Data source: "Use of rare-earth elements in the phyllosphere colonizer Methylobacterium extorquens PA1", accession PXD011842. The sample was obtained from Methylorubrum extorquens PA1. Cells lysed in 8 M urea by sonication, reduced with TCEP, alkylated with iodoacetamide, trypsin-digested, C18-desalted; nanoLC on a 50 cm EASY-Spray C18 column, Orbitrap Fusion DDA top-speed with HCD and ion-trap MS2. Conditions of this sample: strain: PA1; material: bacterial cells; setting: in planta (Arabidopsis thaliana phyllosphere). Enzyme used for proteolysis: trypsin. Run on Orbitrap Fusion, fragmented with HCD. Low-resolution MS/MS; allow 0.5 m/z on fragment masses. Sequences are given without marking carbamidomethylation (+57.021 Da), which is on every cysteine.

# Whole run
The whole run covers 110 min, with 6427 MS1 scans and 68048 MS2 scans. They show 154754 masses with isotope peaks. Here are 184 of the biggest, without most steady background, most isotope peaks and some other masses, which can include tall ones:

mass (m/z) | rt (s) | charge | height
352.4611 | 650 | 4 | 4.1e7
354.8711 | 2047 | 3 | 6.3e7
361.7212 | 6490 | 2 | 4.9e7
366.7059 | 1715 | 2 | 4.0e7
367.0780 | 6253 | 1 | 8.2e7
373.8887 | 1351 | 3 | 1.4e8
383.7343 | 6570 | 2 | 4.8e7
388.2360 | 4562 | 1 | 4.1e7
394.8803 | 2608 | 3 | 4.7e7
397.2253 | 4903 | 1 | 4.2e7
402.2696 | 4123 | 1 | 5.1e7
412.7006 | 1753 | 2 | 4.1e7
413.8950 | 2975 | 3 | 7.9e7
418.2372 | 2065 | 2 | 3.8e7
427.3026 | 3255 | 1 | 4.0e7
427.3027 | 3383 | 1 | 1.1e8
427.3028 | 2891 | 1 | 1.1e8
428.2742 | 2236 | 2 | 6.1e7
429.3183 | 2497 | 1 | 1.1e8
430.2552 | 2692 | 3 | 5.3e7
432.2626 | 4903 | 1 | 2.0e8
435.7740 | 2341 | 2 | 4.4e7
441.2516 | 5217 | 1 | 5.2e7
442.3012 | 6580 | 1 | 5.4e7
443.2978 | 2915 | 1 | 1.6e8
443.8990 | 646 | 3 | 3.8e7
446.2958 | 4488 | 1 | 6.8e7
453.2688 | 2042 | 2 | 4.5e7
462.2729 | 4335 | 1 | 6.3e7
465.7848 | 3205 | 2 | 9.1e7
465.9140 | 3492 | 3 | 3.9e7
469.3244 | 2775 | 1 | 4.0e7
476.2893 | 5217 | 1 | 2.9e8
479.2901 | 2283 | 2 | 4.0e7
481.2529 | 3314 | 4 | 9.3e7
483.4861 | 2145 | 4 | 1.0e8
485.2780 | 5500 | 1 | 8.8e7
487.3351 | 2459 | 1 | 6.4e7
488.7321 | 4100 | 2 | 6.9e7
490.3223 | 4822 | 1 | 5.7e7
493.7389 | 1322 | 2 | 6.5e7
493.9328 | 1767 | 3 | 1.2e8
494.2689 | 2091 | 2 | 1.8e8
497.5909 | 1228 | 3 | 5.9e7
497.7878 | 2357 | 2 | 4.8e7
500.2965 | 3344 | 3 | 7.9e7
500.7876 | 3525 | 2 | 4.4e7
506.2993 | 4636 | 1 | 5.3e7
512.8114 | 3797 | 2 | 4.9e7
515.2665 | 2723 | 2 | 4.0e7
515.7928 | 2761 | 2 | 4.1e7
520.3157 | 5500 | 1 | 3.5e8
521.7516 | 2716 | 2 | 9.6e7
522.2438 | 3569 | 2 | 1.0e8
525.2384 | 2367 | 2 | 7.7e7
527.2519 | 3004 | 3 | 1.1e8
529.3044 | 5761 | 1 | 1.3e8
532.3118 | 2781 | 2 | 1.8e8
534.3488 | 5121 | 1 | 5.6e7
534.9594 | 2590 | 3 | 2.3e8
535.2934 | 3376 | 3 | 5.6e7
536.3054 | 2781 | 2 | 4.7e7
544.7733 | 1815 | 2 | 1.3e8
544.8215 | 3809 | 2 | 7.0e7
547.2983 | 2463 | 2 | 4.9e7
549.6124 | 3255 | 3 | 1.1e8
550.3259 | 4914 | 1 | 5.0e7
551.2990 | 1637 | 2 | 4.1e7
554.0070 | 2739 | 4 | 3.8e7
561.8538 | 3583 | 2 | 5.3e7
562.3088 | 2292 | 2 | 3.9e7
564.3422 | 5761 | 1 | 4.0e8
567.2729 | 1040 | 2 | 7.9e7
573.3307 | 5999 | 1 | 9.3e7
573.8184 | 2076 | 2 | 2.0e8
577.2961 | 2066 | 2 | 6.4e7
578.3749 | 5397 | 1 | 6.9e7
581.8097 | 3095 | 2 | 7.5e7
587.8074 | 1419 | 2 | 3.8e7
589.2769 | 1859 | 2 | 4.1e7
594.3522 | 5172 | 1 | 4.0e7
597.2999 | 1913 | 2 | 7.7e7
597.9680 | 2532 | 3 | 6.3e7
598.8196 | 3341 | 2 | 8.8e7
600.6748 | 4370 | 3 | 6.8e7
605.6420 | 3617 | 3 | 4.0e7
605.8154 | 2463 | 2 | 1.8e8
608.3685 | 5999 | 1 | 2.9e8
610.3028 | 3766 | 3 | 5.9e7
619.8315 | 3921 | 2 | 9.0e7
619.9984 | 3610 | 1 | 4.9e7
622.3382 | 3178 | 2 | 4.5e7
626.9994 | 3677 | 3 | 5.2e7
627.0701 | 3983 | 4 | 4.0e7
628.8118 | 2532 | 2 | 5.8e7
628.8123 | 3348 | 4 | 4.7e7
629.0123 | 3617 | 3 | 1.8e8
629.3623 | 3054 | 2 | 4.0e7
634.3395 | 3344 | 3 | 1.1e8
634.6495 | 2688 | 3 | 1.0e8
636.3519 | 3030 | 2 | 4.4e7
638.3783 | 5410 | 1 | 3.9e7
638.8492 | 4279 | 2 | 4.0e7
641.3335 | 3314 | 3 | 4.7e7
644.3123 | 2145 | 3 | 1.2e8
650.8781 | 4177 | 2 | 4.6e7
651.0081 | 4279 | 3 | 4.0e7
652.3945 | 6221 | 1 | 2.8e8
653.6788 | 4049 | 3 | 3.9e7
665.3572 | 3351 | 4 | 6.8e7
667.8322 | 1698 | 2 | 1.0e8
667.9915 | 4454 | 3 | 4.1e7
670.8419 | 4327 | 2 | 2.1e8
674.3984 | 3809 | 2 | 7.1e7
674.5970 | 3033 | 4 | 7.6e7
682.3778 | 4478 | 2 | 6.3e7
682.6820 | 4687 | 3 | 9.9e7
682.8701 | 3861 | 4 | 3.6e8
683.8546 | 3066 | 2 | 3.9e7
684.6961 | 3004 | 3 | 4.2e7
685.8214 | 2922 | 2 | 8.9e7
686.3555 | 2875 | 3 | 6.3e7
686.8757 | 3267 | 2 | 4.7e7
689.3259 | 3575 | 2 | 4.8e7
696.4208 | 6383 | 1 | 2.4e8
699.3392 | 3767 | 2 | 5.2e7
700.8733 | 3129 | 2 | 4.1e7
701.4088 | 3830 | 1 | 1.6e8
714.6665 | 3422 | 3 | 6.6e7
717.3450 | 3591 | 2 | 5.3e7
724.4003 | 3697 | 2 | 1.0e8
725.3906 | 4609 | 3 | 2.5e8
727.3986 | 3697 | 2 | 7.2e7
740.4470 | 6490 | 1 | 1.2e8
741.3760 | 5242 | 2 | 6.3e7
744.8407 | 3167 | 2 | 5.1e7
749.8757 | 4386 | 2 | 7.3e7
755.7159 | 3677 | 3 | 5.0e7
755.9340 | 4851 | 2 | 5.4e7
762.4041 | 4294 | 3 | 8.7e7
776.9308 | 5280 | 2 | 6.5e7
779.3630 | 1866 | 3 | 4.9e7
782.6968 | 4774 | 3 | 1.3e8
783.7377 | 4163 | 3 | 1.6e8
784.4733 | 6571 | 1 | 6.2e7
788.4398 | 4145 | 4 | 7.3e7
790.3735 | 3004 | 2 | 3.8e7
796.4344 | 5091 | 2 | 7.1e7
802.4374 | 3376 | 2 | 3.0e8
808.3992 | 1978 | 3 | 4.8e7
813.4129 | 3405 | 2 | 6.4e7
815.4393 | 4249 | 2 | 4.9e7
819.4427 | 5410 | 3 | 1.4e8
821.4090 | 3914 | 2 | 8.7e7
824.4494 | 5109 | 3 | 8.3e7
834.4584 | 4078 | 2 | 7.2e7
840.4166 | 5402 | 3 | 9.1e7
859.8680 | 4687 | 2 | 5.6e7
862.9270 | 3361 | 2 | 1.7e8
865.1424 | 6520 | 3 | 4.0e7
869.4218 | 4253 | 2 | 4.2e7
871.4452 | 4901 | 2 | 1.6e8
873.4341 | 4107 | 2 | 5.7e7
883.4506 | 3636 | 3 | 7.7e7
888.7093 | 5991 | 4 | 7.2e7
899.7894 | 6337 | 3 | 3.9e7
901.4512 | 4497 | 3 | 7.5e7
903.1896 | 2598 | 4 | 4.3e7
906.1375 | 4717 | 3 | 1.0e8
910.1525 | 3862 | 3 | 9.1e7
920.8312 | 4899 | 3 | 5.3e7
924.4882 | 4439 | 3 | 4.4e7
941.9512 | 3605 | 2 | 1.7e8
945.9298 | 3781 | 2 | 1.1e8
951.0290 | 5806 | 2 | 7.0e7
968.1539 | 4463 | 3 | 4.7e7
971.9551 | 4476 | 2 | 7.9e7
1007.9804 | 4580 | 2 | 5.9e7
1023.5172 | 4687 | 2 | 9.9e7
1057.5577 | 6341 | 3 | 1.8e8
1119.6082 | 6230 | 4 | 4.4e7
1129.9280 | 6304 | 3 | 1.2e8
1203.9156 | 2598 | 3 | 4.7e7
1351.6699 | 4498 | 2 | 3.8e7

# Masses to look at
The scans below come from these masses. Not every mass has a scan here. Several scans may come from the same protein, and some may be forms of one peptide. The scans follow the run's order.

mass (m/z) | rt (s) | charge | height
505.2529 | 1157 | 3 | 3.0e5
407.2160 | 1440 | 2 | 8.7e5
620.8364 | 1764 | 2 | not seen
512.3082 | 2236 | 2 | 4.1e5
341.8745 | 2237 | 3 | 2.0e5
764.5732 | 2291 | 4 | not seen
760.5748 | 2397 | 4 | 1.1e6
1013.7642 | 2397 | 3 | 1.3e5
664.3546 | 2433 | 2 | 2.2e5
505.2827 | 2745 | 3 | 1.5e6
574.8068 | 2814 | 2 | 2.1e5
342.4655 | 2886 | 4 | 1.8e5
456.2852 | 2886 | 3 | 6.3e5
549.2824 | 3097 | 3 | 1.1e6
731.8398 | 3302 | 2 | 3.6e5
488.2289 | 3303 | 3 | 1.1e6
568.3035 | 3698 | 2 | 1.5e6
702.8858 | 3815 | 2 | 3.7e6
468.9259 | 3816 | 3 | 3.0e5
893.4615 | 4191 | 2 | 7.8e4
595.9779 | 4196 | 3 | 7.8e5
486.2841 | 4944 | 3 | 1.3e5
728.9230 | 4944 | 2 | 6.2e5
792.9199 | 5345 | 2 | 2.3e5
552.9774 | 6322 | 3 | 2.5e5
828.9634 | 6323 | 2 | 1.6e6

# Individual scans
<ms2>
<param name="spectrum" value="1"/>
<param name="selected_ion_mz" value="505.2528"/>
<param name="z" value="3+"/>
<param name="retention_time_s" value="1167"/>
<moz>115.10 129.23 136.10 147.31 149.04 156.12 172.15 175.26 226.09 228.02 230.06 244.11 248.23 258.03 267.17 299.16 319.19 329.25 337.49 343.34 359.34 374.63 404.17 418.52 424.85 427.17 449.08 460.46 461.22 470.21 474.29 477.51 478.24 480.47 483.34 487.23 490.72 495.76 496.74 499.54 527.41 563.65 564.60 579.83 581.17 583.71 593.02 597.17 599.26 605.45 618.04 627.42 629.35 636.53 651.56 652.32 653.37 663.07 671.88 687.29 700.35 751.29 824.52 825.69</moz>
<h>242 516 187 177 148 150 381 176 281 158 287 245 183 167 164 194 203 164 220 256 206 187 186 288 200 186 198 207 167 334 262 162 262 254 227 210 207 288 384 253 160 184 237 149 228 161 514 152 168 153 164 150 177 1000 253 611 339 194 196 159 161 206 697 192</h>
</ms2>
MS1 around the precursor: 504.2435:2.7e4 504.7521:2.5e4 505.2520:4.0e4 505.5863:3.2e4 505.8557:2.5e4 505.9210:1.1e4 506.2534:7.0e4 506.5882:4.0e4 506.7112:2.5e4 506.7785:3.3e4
ID: GGGASGATMPEKRPTP [firm, 99%]
Source protein: Peptidase S10 (KEC54_26635, A0AAX3WHB3, Methylorubrum extorquens)
Fragment annotation:
| m/z | ion |
|---|---|
| 470.21 | y4 |
| 824.52 | y7 |
| 478.24 | y8^2 |
| 564.60 | y10^2 |
| 593.02 | y11^2 |
| 636.53 | y12^2 |
| 671.88 | y13^2 |
| 115.10 | b2 |
| 172.15 | b3 |
| 499.54 | p-18^3 |
| 825.69 | y7 13C |

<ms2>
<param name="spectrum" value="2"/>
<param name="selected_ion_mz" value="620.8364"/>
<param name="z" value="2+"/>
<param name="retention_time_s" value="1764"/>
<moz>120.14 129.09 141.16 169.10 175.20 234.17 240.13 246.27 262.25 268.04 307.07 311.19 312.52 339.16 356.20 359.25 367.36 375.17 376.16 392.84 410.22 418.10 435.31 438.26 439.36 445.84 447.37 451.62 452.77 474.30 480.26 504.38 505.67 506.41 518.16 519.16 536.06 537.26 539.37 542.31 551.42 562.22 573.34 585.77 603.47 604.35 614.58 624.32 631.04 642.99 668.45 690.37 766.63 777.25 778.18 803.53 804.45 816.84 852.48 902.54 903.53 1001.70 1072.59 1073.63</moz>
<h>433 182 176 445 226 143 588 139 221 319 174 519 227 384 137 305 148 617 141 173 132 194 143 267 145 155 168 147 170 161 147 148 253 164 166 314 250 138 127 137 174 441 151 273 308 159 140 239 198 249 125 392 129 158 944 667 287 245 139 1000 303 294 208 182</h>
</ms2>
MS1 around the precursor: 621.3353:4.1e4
ID: APAVVIQGSNER [firm, 99%]
Source protein: Histidine--tRNA ligase (hisS, A0AAX3WJ73, Methylorubrum extorquens)
Fragment annotation:
| m/z | ion |
|---|---|
| 175.20 | y1 |
| 418.10 | y3 |
| 562.22 | y5 |
| 690.37 | y6 |
| 803.53 | y7 |
| 902.54 | y8 |
| 1001.70 | y9 |
| 1072.59 | y10 |
| 169.10 | b2 |
| 240.13 | b3 |
| 339.16 | b4 |
| 438.26 | b5 |
| 551.42 | b6 |
| 141.16 | a2 |
| 311.19 | a4 |
| 410.22 | a5 |
| 804.45 | y7 13C |
| 903.53 | y8 13C |

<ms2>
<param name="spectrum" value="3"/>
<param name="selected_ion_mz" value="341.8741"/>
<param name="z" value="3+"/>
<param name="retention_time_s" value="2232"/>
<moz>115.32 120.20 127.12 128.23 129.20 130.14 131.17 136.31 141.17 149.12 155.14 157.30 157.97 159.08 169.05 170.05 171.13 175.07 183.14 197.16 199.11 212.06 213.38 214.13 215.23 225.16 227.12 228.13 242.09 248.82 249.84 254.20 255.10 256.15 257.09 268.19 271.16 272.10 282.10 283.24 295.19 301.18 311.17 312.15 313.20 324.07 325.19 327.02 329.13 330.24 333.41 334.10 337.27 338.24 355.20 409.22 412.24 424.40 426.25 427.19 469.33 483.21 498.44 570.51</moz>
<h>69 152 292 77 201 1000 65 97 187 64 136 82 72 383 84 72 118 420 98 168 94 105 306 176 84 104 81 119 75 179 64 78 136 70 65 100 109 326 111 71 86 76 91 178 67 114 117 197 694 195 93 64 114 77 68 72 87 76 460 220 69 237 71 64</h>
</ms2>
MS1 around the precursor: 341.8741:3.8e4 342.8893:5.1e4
ID: KLLWGPGPR [firm, 99%]
Source protein: ATPase associated with various cellular activities AAA_3 (Mchl_1736, B7KU94, Methylorubrum extorquens)
Fragment annotation:
| m/z | ion |
|---|---|
| 175.07 | y1 |
| 272.10 | y2 |
| 329.13 | y3 |
| 426.25 | y4 |
| 213.38 | y4^2 |
| 483.21 | y5 |
| 355.20 | b3 |
| 271.16 | b4^2 |
| 255.10 | y2-17 |
| 311.17 | y3-18 |
| 312.15 | y3-17 |
| 159.08 | imm(W) |

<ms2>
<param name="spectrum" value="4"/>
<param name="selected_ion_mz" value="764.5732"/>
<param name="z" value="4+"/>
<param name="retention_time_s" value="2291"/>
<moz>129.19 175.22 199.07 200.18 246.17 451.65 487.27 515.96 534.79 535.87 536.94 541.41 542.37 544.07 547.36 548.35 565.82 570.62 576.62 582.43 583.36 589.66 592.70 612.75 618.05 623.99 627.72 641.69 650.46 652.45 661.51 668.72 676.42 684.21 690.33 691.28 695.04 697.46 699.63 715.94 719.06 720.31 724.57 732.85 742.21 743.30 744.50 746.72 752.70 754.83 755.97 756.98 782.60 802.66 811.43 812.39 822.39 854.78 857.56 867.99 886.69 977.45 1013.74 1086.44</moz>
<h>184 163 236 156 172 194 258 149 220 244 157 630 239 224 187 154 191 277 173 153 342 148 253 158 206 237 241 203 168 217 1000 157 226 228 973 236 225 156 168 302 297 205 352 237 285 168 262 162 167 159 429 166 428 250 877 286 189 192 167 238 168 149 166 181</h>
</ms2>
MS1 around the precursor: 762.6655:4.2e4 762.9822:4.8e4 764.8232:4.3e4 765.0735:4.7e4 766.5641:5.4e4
ID: ACM(+15.99)HHDACSPPVGQGLPTCSCNDQLAR [firm, 98%]
Source protein: Phospholipase A2 domain-containing protein (KEC54_04530, A0AAX3WH58, Methylorubrum extorquens)
Fragment annotation:
| m/z | ion |
|---|---|
| 175.22 | y1 |
| 246.17 | y2 |
| 487.27 | y4 |
| 661.51 | y11^2 |
| 746.72 | y13^2 |
| 1086.44 | b9 |
| 690.33 | b12^2 |
| 719.06 | b13^2 |
| 782.60 | b14^2 |
| 811.43 | b15^2 |
| 541.41 | b15^3 |
| 867.99 | b16^2 |

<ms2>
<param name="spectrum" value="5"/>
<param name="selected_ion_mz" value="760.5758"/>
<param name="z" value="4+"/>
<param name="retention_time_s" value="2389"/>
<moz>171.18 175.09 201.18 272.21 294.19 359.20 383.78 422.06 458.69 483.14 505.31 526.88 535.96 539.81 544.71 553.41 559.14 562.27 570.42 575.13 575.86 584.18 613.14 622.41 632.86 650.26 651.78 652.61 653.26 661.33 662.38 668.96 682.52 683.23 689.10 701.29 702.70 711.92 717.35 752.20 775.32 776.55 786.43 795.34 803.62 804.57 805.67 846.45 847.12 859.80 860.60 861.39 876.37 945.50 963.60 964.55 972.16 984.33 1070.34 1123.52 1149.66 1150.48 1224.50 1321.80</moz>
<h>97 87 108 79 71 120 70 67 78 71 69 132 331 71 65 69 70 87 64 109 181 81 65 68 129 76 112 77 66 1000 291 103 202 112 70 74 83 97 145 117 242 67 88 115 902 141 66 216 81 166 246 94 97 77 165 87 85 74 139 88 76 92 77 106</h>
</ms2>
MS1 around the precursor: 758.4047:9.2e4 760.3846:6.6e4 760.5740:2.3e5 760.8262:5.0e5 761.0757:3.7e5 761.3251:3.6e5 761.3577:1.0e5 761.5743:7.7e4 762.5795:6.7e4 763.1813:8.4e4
Compared with scan 4, the neutral mass is about 15.99 Da lighter. The peaks in common include scan 4's y1 and y11^2. Moved by the same mass, divided by the ion's charge: scan 4's b9 to 1070.34, b12^2 to 682.52, b15^2 to 803.62, b16^2 to 859.80.
ID: ACMHHDACSPPVGQGLPTCSCNDQLAR [firm, 99%]
Source protein: Phospholipase A2 domain-containing protein (KEC54_04530, A0AAX3WH58, Methylorubrum extorquens)
Fragment annotation:
| m/z | ion |
|---|---|
| 175.09 | y1 |
| 359.20 | y3 |
| 876.37 | y7 |
| 1123.52 | y9 |
| 562.27 | y9^2 |
| 1224.50 | y10 |
| 661.33 | y11^2 |
| 752.20 | b6 |
| 1070.34 | b9 |
| 584.18 | b10^2 |
| 632.86 | b11^2 |
| 682.52 | b12^2 |
| 803.62 | b15^2 |
| 859.80 | b16^2 |
| 945.50 | y8-18 |
| 535.96 | b9^2 or b15^3 |

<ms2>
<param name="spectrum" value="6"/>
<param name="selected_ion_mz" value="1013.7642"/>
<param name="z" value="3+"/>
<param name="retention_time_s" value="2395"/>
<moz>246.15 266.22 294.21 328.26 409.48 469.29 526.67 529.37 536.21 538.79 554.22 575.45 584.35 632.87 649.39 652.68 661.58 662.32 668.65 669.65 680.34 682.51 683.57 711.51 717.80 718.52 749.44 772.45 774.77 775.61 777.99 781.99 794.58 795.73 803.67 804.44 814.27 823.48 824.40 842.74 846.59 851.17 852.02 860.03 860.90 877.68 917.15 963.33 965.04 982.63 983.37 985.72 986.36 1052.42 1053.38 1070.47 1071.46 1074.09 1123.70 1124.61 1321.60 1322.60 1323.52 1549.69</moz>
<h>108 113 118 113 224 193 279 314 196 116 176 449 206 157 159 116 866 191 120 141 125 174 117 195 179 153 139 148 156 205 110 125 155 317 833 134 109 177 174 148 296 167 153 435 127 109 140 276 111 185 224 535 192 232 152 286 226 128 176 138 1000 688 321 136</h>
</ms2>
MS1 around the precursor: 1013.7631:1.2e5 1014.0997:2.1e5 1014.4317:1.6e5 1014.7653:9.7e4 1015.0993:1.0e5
The same neutral mass as scan 5, in a different charge state and at about the same time. The peaks in common include that scan's b9, b11^2, b12^2, b15^2, b16^2, y9 and y11^2.
ID: ACMHHDACSPPVGQGLPTCSCNDQLAR [good, 90%]
Source protein: Phospholipase A2 domain-containing protein (KEC54_04530, A0AAX3WH58, Methylorubrum extorquens)
Fragment annotation:
| m/z | ion |
|---|---|
| 246.15 | y2 |
| 963.33 | y8 |
| 1123.70 | y9 |
| 1321.60 | y11 |
| 661.58 | y11^2 |
| 985.72 | y18^2 |
| 823.48 | b7 |
| 983.37 | b8 |
| 1070.47 | b9 |
| 632.87 | b11^2 |
| 682.51 | b12^2 |
| 774.77 | b14^2 |
| 803.67 | b15^2 |
| 860.03 | b16^2 |
| 469.29 | y4-18 |
| 1052.42 | b9-18 |
| 794.58 | b15-18^2 |
| 584.35 | b10^2 or y5-18 |
| 1053.38 | b9-18 13C |
| 1071.46 | b9 13C |
| 1124.61 | y9 13C |
| 1322.60 | y11 13C |

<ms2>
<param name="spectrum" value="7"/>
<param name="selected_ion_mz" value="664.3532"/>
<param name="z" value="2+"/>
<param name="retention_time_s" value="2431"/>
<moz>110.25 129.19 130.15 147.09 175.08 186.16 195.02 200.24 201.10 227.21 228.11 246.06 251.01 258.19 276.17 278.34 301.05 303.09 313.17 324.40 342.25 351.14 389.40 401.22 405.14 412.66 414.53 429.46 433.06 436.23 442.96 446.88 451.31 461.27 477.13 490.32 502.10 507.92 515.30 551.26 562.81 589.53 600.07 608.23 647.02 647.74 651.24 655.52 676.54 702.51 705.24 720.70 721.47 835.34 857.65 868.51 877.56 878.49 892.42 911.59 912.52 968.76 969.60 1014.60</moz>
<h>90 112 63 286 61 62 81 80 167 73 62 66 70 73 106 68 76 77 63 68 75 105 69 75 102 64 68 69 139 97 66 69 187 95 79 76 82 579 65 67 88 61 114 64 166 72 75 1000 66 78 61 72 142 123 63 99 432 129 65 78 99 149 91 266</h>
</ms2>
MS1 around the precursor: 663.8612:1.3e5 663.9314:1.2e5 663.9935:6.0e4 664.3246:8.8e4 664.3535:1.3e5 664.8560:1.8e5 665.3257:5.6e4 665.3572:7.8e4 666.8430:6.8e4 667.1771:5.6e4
ID: EAIHGVIFGQEK [firm, 99%]
Source protein: ATPase associated with various cellular activities AAA_3 (Mchl_1736, B7KU94, Methylorubrum extorquens)
Fragment annotation:
| m/z | ion |
|---|---|
| 147.09 | y1 |
| 276.17 | y2 |
| 461.27 | y4 |
| 608.23 | y5 |
| 721.47 | y6 |
| 877.56 | y8 |
| 1014.60 | y9 |
| 507.92 | y9^2 |
| 600.07 | y11^2 |
| 201.10 | b2 |
| 451.31 | b4 |
| 129.19 | y1-18 |
| 258.19 | y2-18 |
| 490.32 | b5-18 |
| 702.51 | b7-18 |
| 655.52 | p-18^2 |
| 110.25 | imm(H) |
| 878.49 | y8 13C |

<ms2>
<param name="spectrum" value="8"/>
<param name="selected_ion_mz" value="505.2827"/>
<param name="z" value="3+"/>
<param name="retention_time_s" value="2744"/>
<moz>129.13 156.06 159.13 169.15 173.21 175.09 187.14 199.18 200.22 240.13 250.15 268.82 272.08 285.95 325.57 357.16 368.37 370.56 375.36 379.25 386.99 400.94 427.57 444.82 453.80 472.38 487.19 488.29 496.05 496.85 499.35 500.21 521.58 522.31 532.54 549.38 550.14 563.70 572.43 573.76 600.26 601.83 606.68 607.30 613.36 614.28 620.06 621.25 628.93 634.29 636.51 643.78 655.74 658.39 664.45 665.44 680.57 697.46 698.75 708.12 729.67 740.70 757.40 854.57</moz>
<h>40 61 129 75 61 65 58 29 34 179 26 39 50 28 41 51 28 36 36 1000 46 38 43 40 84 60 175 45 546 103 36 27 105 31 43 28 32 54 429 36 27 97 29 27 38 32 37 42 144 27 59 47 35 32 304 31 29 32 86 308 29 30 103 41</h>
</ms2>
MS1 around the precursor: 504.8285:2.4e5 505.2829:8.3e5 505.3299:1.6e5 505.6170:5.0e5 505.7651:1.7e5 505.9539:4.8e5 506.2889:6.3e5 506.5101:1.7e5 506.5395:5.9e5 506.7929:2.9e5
ID: VSALTGLDPETVRR [firm, 99%]
Source protein: Peptidase S10 (KEC54_26635, A0AAX3WHB3, Methylorubrum extorquens)
Fragment annotation:
| m/z | ion |
|---|---|
| 175.09 | y1 |
| 521.58 | y9^2 |
| 572.43 | y10^2 |
| 628.93 | y11^2 |
| 664.45 | y12^2 |
| 708.12 | y13^2 |
| 187.14 | b2 |
| 379.25 | b8^2 |
| 240.13 | b3-18 |
| 159.13 | a2 |
| 757.40 | y6 or b8 |

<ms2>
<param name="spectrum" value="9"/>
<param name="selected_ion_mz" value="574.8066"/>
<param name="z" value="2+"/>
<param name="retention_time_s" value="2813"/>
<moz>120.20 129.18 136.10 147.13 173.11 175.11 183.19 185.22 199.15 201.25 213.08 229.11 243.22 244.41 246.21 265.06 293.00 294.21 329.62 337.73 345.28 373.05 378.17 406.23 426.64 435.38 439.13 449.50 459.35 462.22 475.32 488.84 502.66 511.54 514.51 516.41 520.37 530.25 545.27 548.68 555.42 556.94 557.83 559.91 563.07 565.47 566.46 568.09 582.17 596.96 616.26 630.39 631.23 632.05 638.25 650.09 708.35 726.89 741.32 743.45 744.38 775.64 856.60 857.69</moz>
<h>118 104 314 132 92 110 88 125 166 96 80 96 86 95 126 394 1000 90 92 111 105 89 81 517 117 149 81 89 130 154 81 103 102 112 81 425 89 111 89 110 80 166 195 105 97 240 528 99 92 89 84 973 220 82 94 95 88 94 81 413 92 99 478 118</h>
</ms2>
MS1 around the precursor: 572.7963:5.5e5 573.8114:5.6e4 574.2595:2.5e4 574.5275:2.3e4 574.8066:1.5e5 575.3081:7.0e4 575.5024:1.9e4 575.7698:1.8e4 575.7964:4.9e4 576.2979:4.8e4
ID: YELLNGAVNR [firm, 99%]
Source protein: Peptidase S10 (KEC54_26635, A0AAX3WHB3, Methylorubrum extorquens)
Fragment annotation:
| m/z | ion |
|---|---|
| 175.11 | y1 |
| 459.35 | y4 |
| 516.41 | y5 |
| 630.39 | y6 |
| 743.45 | y7 |
| 856.60 | y8 |
| 293.00 | b2 |
| 406.23 | b3 |
| 265.06 | a2 |
| 378.17 | a3 |
| 631.23 | y6 13C |
| 857.69 | y8 13C |

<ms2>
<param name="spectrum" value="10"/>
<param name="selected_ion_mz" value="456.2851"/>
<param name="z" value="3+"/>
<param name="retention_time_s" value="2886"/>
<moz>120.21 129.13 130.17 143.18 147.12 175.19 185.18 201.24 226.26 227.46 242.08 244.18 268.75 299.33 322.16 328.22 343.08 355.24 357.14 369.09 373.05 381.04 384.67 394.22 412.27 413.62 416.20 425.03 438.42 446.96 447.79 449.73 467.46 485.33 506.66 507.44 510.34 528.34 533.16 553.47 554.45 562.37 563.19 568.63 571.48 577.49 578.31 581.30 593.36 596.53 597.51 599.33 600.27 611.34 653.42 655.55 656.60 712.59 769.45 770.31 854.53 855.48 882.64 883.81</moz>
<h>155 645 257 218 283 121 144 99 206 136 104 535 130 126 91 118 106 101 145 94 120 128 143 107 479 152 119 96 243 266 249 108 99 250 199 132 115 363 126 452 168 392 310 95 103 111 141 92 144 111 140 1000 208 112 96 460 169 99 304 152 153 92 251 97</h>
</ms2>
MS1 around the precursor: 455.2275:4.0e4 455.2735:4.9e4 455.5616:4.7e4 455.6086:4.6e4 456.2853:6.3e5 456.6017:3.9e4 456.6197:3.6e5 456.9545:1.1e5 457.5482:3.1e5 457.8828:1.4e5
ID: ERLEALGLKLPK [firm, 99%]
Source protein: Endoribonuclease L-PSP (BK022_25960, A0A1S1P1T9, Methylorubrum extorquens)
Fragment annotation:
| m/z | ion |
|---|---|
| 147.12 | y1 |
| 244.18 | y2 |
| 485.33 | y4 |
| 655.55 | y6 |
| 328.22 | y6^2 |
| 528.34 | b4 |
| 599.33 | b5 |
| 769.45 | b7 |
| 562.37 | b10^2 |
| 129.13 | y1-18 |
| 581.30 | b5-18 |
| 553.47 | b10-18^2 |
| 357.14 | y3 or b6^2 |
| 600.27 | b5 13C |
| 656.60 | y6 13C |
| 770.31 | b7 13C |

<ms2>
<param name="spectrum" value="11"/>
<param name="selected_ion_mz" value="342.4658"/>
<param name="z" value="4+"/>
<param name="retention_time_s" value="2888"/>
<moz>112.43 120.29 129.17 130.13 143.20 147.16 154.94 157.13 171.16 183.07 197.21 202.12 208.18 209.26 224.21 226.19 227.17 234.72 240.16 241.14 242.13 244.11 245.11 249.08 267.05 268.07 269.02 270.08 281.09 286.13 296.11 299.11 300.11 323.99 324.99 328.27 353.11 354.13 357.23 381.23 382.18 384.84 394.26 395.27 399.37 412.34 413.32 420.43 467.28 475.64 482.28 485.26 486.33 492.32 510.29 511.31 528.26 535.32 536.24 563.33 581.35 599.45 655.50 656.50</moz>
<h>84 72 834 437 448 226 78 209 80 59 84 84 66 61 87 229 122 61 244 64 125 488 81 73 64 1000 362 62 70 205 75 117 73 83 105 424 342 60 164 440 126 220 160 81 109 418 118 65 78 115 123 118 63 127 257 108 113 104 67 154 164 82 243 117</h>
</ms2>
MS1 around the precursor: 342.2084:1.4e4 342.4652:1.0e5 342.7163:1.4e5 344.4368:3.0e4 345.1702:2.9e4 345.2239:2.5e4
Same neutral mass as scan 10, at another charge and at about the same time. The peaks in common include scan 10's b4, y1, y2, y6 and y6^2.
ID: ERLEALGLKLPK [firm, 99%]
Source protein: Endoribonuclease L-PSP (BK022_25960, A0A1S1P1T9, Methylorubrum extorquens)
Fragment annotation:
| m/z | ion |
|---|---|
| 147.16 | y1 |
| 244.11 | y2 |
| 357.23 | y3 |
| 655.50 | y6 |
| 328.27 | y6^2 |
| 384.84 | y7^2 |
| 420.43 | y8^2 |
| 286.13 | b2 |
| 528.26 | b4 |
| 129.17 | y1-18 |
| 467.28 | y4-18 |
| 381.23 | b3-18 |
| 510.29 | b4-18 |
| 485.26 | y4 or y9^2 |
| 581.35 | y5-17 or b5-18 |
| 511.31 | b4-18 13C |
| 656.50 | y6 13C |

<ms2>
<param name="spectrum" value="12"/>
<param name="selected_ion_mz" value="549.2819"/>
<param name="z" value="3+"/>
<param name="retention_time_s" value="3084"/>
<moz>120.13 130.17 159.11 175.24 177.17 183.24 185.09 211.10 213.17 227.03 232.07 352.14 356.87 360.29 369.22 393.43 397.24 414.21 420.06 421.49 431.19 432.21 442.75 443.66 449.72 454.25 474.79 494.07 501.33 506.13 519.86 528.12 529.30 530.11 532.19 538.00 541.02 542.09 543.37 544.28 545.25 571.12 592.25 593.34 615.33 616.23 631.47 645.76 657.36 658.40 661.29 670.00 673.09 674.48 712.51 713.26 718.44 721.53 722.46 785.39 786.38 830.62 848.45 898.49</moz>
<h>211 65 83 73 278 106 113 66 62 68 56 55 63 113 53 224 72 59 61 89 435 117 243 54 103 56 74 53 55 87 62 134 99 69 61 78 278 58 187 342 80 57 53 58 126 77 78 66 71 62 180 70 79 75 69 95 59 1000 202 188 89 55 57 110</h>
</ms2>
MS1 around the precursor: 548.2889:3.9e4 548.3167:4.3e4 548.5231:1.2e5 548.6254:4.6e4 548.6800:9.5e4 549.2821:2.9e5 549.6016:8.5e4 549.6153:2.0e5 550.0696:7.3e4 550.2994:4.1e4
ID: GFPDRTEADILAQGR [firm, 99%]
Source protein: Histidine--tRNA ligase (hisS, A0AAX3WJ73, Methylorubrum extorquens)
Fragment annotation:
| m/z | ion |
|---|---|
| 175.24 | y1 |
| 232.07 | y2 |
| 360.29 | y3 |
| 431.19 | y4 |
| 544.28 | y5 |
| 615.33 | y11^2 |
| 673.09 | y12^2 |
| 721.53 | y13^2 |
| 674.48 | b6 |
| 785.39 | b7-18 |
| 393.43 | b7-18^2 |
| 177.17 | a2 |
| 120.13 | imm(F) |
| 432.21 | y4 13C |
| 545.25 | y5 13C |
| 786.38 | b7-18 13C |

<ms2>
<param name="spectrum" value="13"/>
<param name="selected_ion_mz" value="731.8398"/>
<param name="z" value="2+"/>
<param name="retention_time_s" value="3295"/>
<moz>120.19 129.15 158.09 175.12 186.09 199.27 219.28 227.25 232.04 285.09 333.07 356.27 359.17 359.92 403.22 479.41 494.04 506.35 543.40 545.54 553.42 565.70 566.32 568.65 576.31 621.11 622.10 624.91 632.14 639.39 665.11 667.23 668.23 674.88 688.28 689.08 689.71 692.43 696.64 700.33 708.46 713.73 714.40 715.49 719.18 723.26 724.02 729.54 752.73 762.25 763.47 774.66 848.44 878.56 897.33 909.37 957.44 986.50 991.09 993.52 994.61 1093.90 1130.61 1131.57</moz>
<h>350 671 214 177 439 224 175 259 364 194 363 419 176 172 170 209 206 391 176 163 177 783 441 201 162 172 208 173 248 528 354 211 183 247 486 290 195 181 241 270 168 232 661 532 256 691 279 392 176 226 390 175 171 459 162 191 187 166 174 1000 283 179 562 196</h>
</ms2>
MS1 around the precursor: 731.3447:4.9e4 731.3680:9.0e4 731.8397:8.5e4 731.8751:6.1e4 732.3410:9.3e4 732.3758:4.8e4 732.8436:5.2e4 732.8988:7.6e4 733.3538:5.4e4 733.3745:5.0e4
ID: NAFHDDAADLFAR [firm, 99%]
Source protein: Peptidase S10 (KEC54_26635, A0AAX3WHB3, Methylorubrum extorquens)
Fragment annotation:
| m/z | ion |
|---|---|
| 175.12 | y1 |
| 506.35 | y4 |
| 692.43 | y6 |
| 763.47 | y7 |
| 878.56 | y8 |
| 993.52 | y9 |
| 1130.61 | y10 |
| 565.70 | y10^2 |
| 639.39 | y11^2 |
| 674.88 | y12^2 |
| 186.09 | b2 |
| 333.07 | b3 |
| 700.33 | b6 |
| 957.44 | b9 |
| 479.41 | b9^2 |
| 158.09 | a2 or y1-17 |
| 723.26 | p-18^2 |
| 120.19 | imm(F) |
| 994.61 | y9 13C |
| 1131.57 | y10 13C |

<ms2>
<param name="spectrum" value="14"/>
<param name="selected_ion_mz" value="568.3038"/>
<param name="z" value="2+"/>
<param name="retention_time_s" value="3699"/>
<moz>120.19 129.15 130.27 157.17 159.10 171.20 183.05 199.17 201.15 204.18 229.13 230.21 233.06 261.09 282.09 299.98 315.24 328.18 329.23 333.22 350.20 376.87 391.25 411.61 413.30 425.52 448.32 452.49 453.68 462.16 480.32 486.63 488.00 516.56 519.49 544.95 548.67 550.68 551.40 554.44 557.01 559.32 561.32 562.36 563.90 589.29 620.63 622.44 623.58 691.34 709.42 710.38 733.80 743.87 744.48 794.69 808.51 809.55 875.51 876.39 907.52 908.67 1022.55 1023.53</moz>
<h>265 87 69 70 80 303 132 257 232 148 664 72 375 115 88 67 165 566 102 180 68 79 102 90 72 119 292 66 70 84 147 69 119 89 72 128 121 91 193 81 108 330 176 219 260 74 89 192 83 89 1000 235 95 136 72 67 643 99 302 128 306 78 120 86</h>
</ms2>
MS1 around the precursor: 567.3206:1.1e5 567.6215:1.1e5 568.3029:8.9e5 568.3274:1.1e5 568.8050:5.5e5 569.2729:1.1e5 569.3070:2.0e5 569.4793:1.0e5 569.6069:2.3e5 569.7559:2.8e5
ID: LDVVSAAFEGK [firm, 99%]
Source protein: BolA-like protein (TK0001_2501, A0A2N9AP73, Methylorubrum extorquens)
Fragment annotation:
| m/z | ion |
|---|---|
| 204.18 | y2 |
| 333.22 | y3 |
| 480.32 | y4 |
| 551.40 | y5 |
| 622.44 | y6 |
| 709.42 | y7 |
| 808.51 | y8 |
| 907.52 | y9 |
| 1022.55 | y10 |
| 229.13 | b2 |
| 328.18 | b3 |
| 129.15 | y1-18 |
| 315.24 | y3-18 |
| 691.34 | y7-18 |
| 201.15 | a2 |
| 559.32 | p-18^2 |
| 120.19 | imm(F) |
| 623.58 | y6 13C |
| 710.38 | y7 13C |
| 809.55 | y8 13C |
| 908.67 | y9 13C |
| 1023.53 | y10 13C |

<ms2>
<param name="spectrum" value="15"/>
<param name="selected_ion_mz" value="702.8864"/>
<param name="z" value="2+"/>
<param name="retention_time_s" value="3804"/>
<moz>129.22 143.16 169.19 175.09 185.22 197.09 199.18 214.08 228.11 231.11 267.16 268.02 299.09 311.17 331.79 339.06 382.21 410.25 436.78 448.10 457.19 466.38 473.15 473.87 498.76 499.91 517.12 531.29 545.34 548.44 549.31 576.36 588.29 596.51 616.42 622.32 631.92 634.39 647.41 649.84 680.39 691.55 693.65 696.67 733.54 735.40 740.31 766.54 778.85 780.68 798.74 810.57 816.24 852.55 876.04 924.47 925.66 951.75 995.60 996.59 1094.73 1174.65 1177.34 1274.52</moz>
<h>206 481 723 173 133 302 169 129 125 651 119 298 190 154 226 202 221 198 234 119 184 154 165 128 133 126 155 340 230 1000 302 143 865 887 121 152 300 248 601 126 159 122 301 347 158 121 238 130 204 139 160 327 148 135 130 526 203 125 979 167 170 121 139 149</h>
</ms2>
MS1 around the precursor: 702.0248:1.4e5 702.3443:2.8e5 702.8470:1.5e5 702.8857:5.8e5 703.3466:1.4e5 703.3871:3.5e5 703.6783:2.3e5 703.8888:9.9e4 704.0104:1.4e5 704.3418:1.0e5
ID: AAAPVANYVPYIR [firm, 99%]
Source protein: Endoribonuclease L-PSP (BK022_25960, A0A1S1P1T9, Methylorubrum extorquens)
Fragment annotation:
| m/z | ion |
|---|---|
| 175.09 | y1 |
| 548.44 | y4 |
| 647.41 | y5 |
| 810.57 | y6 |
| 924.47 | y7 |
| 995.60 | y8 |
| 1094.73 | y9 |
| 596.51 | y10^2 |
| 631.92 | y11^2 |
| 143.16 | b2 |
| 214.08 | b3 |
| 311.17 | b4 |
| 410.25 | b5 |
| 1174.65 | y10-17 |
| 382.21 | a5 |
| 693.65 | p-18^2 |
| 549.31 | y4 13C |
| 925.66 | y7 13C |
| 996.59 | y8 13C |

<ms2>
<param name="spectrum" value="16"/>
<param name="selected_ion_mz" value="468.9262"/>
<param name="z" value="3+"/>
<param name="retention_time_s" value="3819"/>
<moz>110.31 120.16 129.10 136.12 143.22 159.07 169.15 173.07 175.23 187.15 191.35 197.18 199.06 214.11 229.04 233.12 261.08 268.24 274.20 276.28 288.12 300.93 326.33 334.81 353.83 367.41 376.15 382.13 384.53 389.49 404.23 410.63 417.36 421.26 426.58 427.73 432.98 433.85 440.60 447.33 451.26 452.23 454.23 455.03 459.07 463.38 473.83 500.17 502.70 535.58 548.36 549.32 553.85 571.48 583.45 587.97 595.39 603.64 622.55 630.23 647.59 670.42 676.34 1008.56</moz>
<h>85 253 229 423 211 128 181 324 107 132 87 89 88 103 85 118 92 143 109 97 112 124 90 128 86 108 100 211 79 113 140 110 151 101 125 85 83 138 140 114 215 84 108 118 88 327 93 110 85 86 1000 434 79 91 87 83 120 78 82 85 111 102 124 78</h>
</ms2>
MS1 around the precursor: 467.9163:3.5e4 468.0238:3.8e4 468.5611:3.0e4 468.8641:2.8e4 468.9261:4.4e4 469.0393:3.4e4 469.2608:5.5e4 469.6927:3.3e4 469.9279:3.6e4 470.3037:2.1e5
Same neutral mass as scan 15, at another charge and at about the same time. The peaks in common include that scan's b2, b3, y1, y4 and y5.
ID: AAAPVANYVPYIR [firm, 99%]
Source protein: Endoribonuclease L-PSP (BK022_25960, A0A1S1P1T9, Methylorubrum extorquens)
Fragment annotation:
| m/z | ion |
|---|---|
| 175.23 | y1 |
| 288.12 | y2 |
| 451.26 | y3 |
| 548.36 | y4 |
| 647.59 | y5 |
| 143.22 | b2 |
| 214.11 | b3 |
| 595.39 | b7 |
| 136.12 | imm(Y) |
| 452.23 | y3 13C |
| 549.32 | y4 13C |

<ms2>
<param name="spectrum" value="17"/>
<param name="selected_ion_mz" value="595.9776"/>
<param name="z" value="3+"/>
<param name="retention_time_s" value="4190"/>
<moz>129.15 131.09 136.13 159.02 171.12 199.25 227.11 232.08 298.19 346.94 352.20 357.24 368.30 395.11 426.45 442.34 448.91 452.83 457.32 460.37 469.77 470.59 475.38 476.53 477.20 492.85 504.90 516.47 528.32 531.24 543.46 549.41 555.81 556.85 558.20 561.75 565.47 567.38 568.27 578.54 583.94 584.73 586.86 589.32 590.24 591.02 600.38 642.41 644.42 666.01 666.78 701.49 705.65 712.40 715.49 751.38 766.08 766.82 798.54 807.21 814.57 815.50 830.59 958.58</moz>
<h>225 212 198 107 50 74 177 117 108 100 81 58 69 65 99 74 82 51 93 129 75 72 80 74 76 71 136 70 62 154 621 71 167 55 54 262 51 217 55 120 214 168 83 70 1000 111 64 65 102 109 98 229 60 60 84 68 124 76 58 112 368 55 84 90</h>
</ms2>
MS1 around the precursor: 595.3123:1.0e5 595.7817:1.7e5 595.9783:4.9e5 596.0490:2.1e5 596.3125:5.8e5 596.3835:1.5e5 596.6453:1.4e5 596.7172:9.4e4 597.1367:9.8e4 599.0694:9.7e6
ID: SAPEAMGALKDALALDGR [firm, 99%]
Source protein: Peptidase S10 (KEC54_26635, A0AAX3WHB3, Methylorubrum extorquens)
Fragment annotation:
| m/z | ion |
|---|---|
| 232.08 | y2 |
| 346.94 | y3 |
| 460.37 | y4 |
| 531.24 | y5 |
| 644.42 | y6 |
| 715.49 | y7 |
| 830.59 | y8 |
| 958.58 | y9 |
| 600.38 | y12^2 |
| 666.01 | y13^2 |
| 701.49 | y14^2 |
| 766.08 | y15^2 |
| 814.57 | y16^2 |
| 543.46 | y16^3 |
| 159.02 | b2 |
| 442.34 | y4-18 |
| 469.77 | b10-18^2 |
| 131.09 | a2 |
| 590.24 | p-18^3 |

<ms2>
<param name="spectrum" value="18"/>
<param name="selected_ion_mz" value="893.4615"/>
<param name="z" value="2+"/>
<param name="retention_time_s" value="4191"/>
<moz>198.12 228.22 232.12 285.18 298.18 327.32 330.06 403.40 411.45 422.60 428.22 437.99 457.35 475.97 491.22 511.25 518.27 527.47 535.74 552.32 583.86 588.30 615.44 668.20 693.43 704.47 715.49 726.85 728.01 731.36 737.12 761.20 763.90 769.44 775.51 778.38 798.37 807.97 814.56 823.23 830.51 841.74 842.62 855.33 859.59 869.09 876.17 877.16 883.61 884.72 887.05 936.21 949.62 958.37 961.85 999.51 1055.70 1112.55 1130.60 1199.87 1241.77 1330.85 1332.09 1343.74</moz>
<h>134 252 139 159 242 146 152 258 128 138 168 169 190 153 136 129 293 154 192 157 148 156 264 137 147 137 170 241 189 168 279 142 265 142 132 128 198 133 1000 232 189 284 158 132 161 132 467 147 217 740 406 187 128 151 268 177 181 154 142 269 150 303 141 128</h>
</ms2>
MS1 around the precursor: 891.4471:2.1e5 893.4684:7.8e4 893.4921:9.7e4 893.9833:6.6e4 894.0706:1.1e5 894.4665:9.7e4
Same neutral mass as scan 17, in a different charge state and at about the same time. Shared peaks include scan 17's y2, y8 and y16^2.
ID: SAPEAMGALKDALALDGR [good, 90%]
Source protein: Peptidase S10 (KEC54_26635, A0AAX3WHB3, Methylorubrum extorquens)
Fragment annotation:
| m/z | ion |
|---|---|
| 232.12 | y2 |
| 830.51 | y8 |
| 1199.87 | y12 |
| 1330.85 | y13 |
| 814.56 | y16^2 |
| 228.22 | a3 |
| 428.22 | a5 |
| 715.49 | y7 or b8 |
| 884.72 | p-18^2 |

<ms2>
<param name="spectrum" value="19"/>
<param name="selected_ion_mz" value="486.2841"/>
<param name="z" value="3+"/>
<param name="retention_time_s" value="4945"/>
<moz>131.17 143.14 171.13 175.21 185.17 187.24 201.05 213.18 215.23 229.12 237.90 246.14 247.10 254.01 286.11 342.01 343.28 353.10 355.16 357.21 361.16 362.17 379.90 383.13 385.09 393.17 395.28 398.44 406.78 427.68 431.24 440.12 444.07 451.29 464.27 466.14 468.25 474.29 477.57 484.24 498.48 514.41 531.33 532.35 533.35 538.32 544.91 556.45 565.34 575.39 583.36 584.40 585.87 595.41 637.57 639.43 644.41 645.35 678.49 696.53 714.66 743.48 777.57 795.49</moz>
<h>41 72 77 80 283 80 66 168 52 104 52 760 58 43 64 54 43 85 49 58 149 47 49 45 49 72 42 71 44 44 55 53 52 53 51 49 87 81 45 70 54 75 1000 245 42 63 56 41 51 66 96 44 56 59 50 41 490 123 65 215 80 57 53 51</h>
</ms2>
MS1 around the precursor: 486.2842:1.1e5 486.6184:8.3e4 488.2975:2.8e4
ID: LVETLGTVLGLDAR [firm, 99%]
Source protein: ATPase associated with various cellular activities AAA_3 (Mchl_1736, B7KU94, Methylorubrum extorquens)
Fragment annotation:
| m/z | ion |
|---|---|
| 175.21 | y1 |
| 246.14 | y2 |
| 361.16 | y3 |
| 474.29 | y4 |
| 531.33 | y5 |
| 644.41 | y6 |
| 743.48 | y7 |
| 451.29 | y9^2 |
| 213.18 | b2 |
| 556.45 | b5 |
| 229.12 | y2-17 |
| 538.32 | b5-18 |
| 595.41 | b6-18 |
| 795.49 | b8-18 |
| 185.17 | a2 |
| 362.17 | y3 13C |
| 532.35 | y5 13C |
| 645.35 | y6 13C |

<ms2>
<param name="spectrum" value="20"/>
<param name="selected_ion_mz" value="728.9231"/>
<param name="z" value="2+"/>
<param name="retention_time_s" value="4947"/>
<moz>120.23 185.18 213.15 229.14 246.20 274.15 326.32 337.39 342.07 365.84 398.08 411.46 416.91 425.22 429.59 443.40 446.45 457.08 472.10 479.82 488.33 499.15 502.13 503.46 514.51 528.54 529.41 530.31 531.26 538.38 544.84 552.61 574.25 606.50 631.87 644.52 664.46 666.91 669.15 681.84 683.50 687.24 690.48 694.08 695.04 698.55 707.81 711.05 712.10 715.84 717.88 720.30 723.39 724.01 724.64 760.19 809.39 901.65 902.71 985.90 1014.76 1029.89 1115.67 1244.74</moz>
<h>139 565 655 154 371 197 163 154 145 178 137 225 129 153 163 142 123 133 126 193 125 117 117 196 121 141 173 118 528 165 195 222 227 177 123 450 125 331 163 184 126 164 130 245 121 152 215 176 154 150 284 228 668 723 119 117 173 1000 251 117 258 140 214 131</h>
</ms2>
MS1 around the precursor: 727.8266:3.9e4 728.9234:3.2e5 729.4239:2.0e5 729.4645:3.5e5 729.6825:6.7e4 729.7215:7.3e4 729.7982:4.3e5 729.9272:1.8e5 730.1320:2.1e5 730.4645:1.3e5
The same neutral mass as scan 19, at another charge and at about the same time. Shared peaks include scan 19's b2, y2, y5 and y6.
ID: LVETLGTVLGLDAR [firm, 99%]
Source protein: ATPase associated with various cellular activities AAA_3 (Mchl_1736, B7KU94, Methylorubrum extorquens)
Fragment annotation:
| m/z | ion |
|---|---|
| 246.20 | y2 |
| 531.26 | y5 |
| 644.52 | y6 |
| 901.65 | y9 |
| 1014.76 | y10 |
| 1115.67 | y11 |
| 1244.74 | y12 |
| 213.15 | b2 |
| 342.07 | b3 |
| 443.40 | b4 |
| 229.14 | y2-17 |
| 425.22 | b4-18 |
| 538.38 | b5-18 |
| 185.18 | a2 |
| 902.71 | y9 13C |

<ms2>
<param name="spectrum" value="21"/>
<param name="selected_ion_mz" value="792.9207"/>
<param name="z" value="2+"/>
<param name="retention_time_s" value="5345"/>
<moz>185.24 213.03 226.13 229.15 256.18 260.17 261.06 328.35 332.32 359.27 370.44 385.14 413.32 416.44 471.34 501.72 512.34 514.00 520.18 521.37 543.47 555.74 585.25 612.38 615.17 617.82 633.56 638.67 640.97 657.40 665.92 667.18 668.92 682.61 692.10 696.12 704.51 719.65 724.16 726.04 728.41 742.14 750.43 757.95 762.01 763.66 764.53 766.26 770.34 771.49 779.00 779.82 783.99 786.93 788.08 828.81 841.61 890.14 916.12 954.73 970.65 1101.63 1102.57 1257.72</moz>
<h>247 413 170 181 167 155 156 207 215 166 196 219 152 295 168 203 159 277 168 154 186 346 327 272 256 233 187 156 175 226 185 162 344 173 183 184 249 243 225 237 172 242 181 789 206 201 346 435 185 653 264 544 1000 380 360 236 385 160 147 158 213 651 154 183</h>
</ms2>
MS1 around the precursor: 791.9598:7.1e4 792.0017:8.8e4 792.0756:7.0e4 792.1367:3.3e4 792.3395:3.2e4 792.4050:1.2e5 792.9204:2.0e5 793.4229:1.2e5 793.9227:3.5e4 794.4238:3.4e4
ID: VLDGVMEAIGLAGPDK [firm, 99%]
Source protein: Histidine--tRNA ligase (hisS, A0AAX3WJ73, Methylorubrum extorquens)
Fragment annotation:
| m/z | ion |
|---|---|
| 359.27 | y3 |
| 416.44 | y4 |
| 657.40 | y7 |
| 770.34 | y8 |
| 841.61 | y9 |
| 970.65 | y10 |
| 1101.63 | y11 |
| 1257.72 | y13 |
| 213.03 | b2 |
| 328.35 | b3 |
| 385.14 | b4 |
| 615.17 | b6 |
| 185.24 | a2 |
| 783.99 | p-18^2 |
| 1102.57 | y11 13C |

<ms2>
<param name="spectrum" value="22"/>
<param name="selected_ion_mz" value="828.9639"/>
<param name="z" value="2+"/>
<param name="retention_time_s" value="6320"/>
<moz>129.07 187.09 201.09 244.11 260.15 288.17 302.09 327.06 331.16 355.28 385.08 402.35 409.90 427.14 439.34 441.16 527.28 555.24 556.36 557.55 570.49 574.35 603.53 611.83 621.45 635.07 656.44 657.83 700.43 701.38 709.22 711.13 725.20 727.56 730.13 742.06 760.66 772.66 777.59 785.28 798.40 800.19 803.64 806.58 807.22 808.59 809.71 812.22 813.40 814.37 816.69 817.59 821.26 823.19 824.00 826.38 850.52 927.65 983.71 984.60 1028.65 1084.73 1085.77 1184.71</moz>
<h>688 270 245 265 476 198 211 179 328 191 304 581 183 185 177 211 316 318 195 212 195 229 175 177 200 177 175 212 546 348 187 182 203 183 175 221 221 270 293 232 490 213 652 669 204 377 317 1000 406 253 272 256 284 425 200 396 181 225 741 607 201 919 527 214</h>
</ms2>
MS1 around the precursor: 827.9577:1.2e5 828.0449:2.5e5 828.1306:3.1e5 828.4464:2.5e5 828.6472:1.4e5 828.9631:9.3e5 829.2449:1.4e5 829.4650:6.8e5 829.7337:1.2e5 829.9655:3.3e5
ID: ADGETVTGLIGQLAAKL [firm, 99%]
Source protein: ATPase associated with various cellular activities AAA_3 (Mchl_1736, B7KU94, Methylorubrum extorquens)
Fragment annotation:
| m/z | ion |
|---|---|
| 260.15 | y2 |
| 331.16 | y3 |
| 402.35 | y4 |
| 700.43 | y7 |
| 983.71 | y10 |
| 1084.73 | y11 |
| 187.09 | b2 |
| 244.11 | b3 |
| 355.28 | b4-18 |
| 555.24 | b6-18 |
| 656.44 | b7-18 |
| 826.38 | b9-18 |
| 1085.77 | y11 13C |

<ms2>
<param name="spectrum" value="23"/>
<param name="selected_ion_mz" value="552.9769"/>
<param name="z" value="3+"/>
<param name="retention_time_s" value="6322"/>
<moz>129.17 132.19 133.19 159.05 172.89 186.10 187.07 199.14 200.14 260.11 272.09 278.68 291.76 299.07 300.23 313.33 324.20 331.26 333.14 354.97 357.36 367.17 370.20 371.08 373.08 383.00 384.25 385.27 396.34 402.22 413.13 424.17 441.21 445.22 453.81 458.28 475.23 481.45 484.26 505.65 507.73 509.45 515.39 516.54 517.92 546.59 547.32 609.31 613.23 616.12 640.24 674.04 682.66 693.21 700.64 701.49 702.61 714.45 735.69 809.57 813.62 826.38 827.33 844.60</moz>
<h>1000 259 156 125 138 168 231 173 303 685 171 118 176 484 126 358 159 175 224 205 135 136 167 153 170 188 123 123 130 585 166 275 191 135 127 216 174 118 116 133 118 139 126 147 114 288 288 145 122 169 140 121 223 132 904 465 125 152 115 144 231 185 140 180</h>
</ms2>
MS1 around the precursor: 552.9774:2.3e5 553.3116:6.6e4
The same neutral mass as scan 22, in a different charge state and at about the same time. Recurring here: that scan's b2, y2, y3, y4 and y7.
ID: ADGETVTGLIGQLAAKL [firm, 99%]
Source protein: ATPase associated with various cellular activities AAA_3 (Mchl_1736, B7KU94, Methylorubrum extorquens)
Fragment annotation:
| m/z | ion |
|---|---|
| 132.19 | y1 |
| 260.11 | y2 |
| 331.26 | y3 |
| 402.22 | y4 |
| 515.39 | y5 |
| 700.64 | y7 |
| 813.62 | y8 |
| 187.07 | b2 |
| 373.08 | b4 |
| 844.60 | b9 |
| 507.73 | b11^2 |
| 313.33 | y3-18 |
| 159.05 | a2 |
| 547.32 | p-18^3 |
| 701.49 | y7 13C |

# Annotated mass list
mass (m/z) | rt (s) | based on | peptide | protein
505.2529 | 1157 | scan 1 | GGGASGATMPEKRPTP | Peptidase S10 (A0AAX3WHB3)
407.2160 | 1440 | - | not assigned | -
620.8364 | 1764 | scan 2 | APAVVIQGSNER | hisS
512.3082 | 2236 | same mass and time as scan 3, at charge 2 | KLLWGPGPR | ATPase associated with various cellular activities AAA_3 (B7KU94)
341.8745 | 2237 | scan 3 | KLLWGPGPR | ATPase associated with various cellular activities AAA_3 (B7KU94)
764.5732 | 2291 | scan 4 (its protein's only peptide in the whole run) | ACM(+15.99)HHDACSPPVGQGLPTCSCNDQLAR | Phospholipase A2 domain-containing protein (A0AAX3WH58) (rests on one peptide)
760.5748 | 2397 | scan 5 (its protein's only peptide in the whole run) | ACMHHDACSPPVGQGLPTCSCNDQLAR | Phospholipase A2 domain-containing protein (A0AAX3WH58) (rests on one peptide)
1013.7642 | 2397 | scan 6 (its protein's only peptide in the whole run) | ACMHHDACSPPVGQGLPTCSCNDQLAR | Phospholipase A2 domain-containing protein (A0AAX3WH58) (rests on one peptide)
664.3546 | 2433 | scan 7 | EAIHGVIFGQEK | ATPase associated with various cellular activities AAA_3 (B7KU94)
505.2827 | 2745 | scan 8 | VSALTGLDPETVRR | Peptidase S10 (A0AAX3WHB3)
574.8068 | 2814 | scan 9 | YELLNGAVNR | Peptidase S10 (A0AAX3WHB3)
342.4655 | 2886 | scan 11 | ERLEALGLKLPK | Endoribonuclease L-PSP (A0A1S1P1T9)
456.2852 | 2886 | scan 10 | ERLEALGLKLPK | Endoribonuclease L-PSP (A0A1S1P1T9)
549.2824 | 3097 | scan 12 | GFPDRTEADILAQGR | hisS
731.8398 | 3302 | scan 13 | NAFHDDAADLFAR | Peptidase S10 (A0AAX3WHB3)
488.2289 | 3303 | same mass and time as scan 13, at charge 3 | NAFHDDAADLFAR | Peptidase S10 (A0AAX3WHB3)
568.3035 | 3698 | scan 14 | LDVVSAAFEGK | BolA-like protein (A0A2N9AP73)
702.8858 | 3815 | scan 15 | AAAPVANYVPYIR | Endoribonuclease L-PSP (A0A1S1P1T9)
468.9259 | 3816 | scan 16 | AAAPVANYVPYIR | Endoribonuclease L-PSP (A0A1S1P1T9)
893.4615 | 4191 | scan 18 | SAPEAMGALKDALALDGR | Peptidase S10 (A0AAX3WHB3)
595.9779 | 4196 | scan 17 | SAPEAMGALKDALALDGR | Peptidase S10 (A0AAX3WHB3)
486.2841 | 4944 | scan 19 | LVETLGTVLGLDAR | ATPase associated with various cellular activities AAA_3 (B7KU94)
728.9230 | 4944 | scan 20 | LVETLGTVLGLDAR | ATPase associated with various cellular activities AAA_3 (B7KU94)
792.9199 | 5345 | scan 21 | VLDGVMEAIGLAGPDK | hisS
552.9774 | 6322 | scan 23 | ADGETVTGLIGQLAAKL | ATPase associated with various cellular activities AAA_3 (B7KU94)
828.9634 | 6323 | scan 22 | ADGETVTGLIGQLAAKL | ATPase associated with various cellular activities AAA_3 (B7KU94)

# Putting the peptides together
- Scans 1, 8, 9, 13, 17 and 18: 5 peptides of Peptidase S10 (KEC54_26635, A0AAX3WHB3, Methylorubrum extorquens). These scans cover residues 356-369, 445-454, 463-480, 534-546 and 558-573 of its 573 residues.
- Scans 2, 12 and 21: 3 peptides of Histidine--tRNA ligase (hisS, A0AAX3WJ73, Methylorubrum extorquens). These scans cover residues 14-28, 173-188 and 438-449 of its 503 residues.
- Scans 3, 7, 19, 20, 22 and 23: 4 peptides of ATPase associated with various cellular activities AAA_3 (Mchl_1736, B7KU94, Methylorubrum extorquens). These scans cover residues 33-44, 72-85, 266-274 and 320-336 of its 336 residues.
- Scans 10, 11, 15 and 16: 2 peptides of Endoribonuclease L-PSP (BK022_25960, A0A1S1P1T9, Methylorubrum extorquens). These scans cover residues 6-30 of its 157 residues.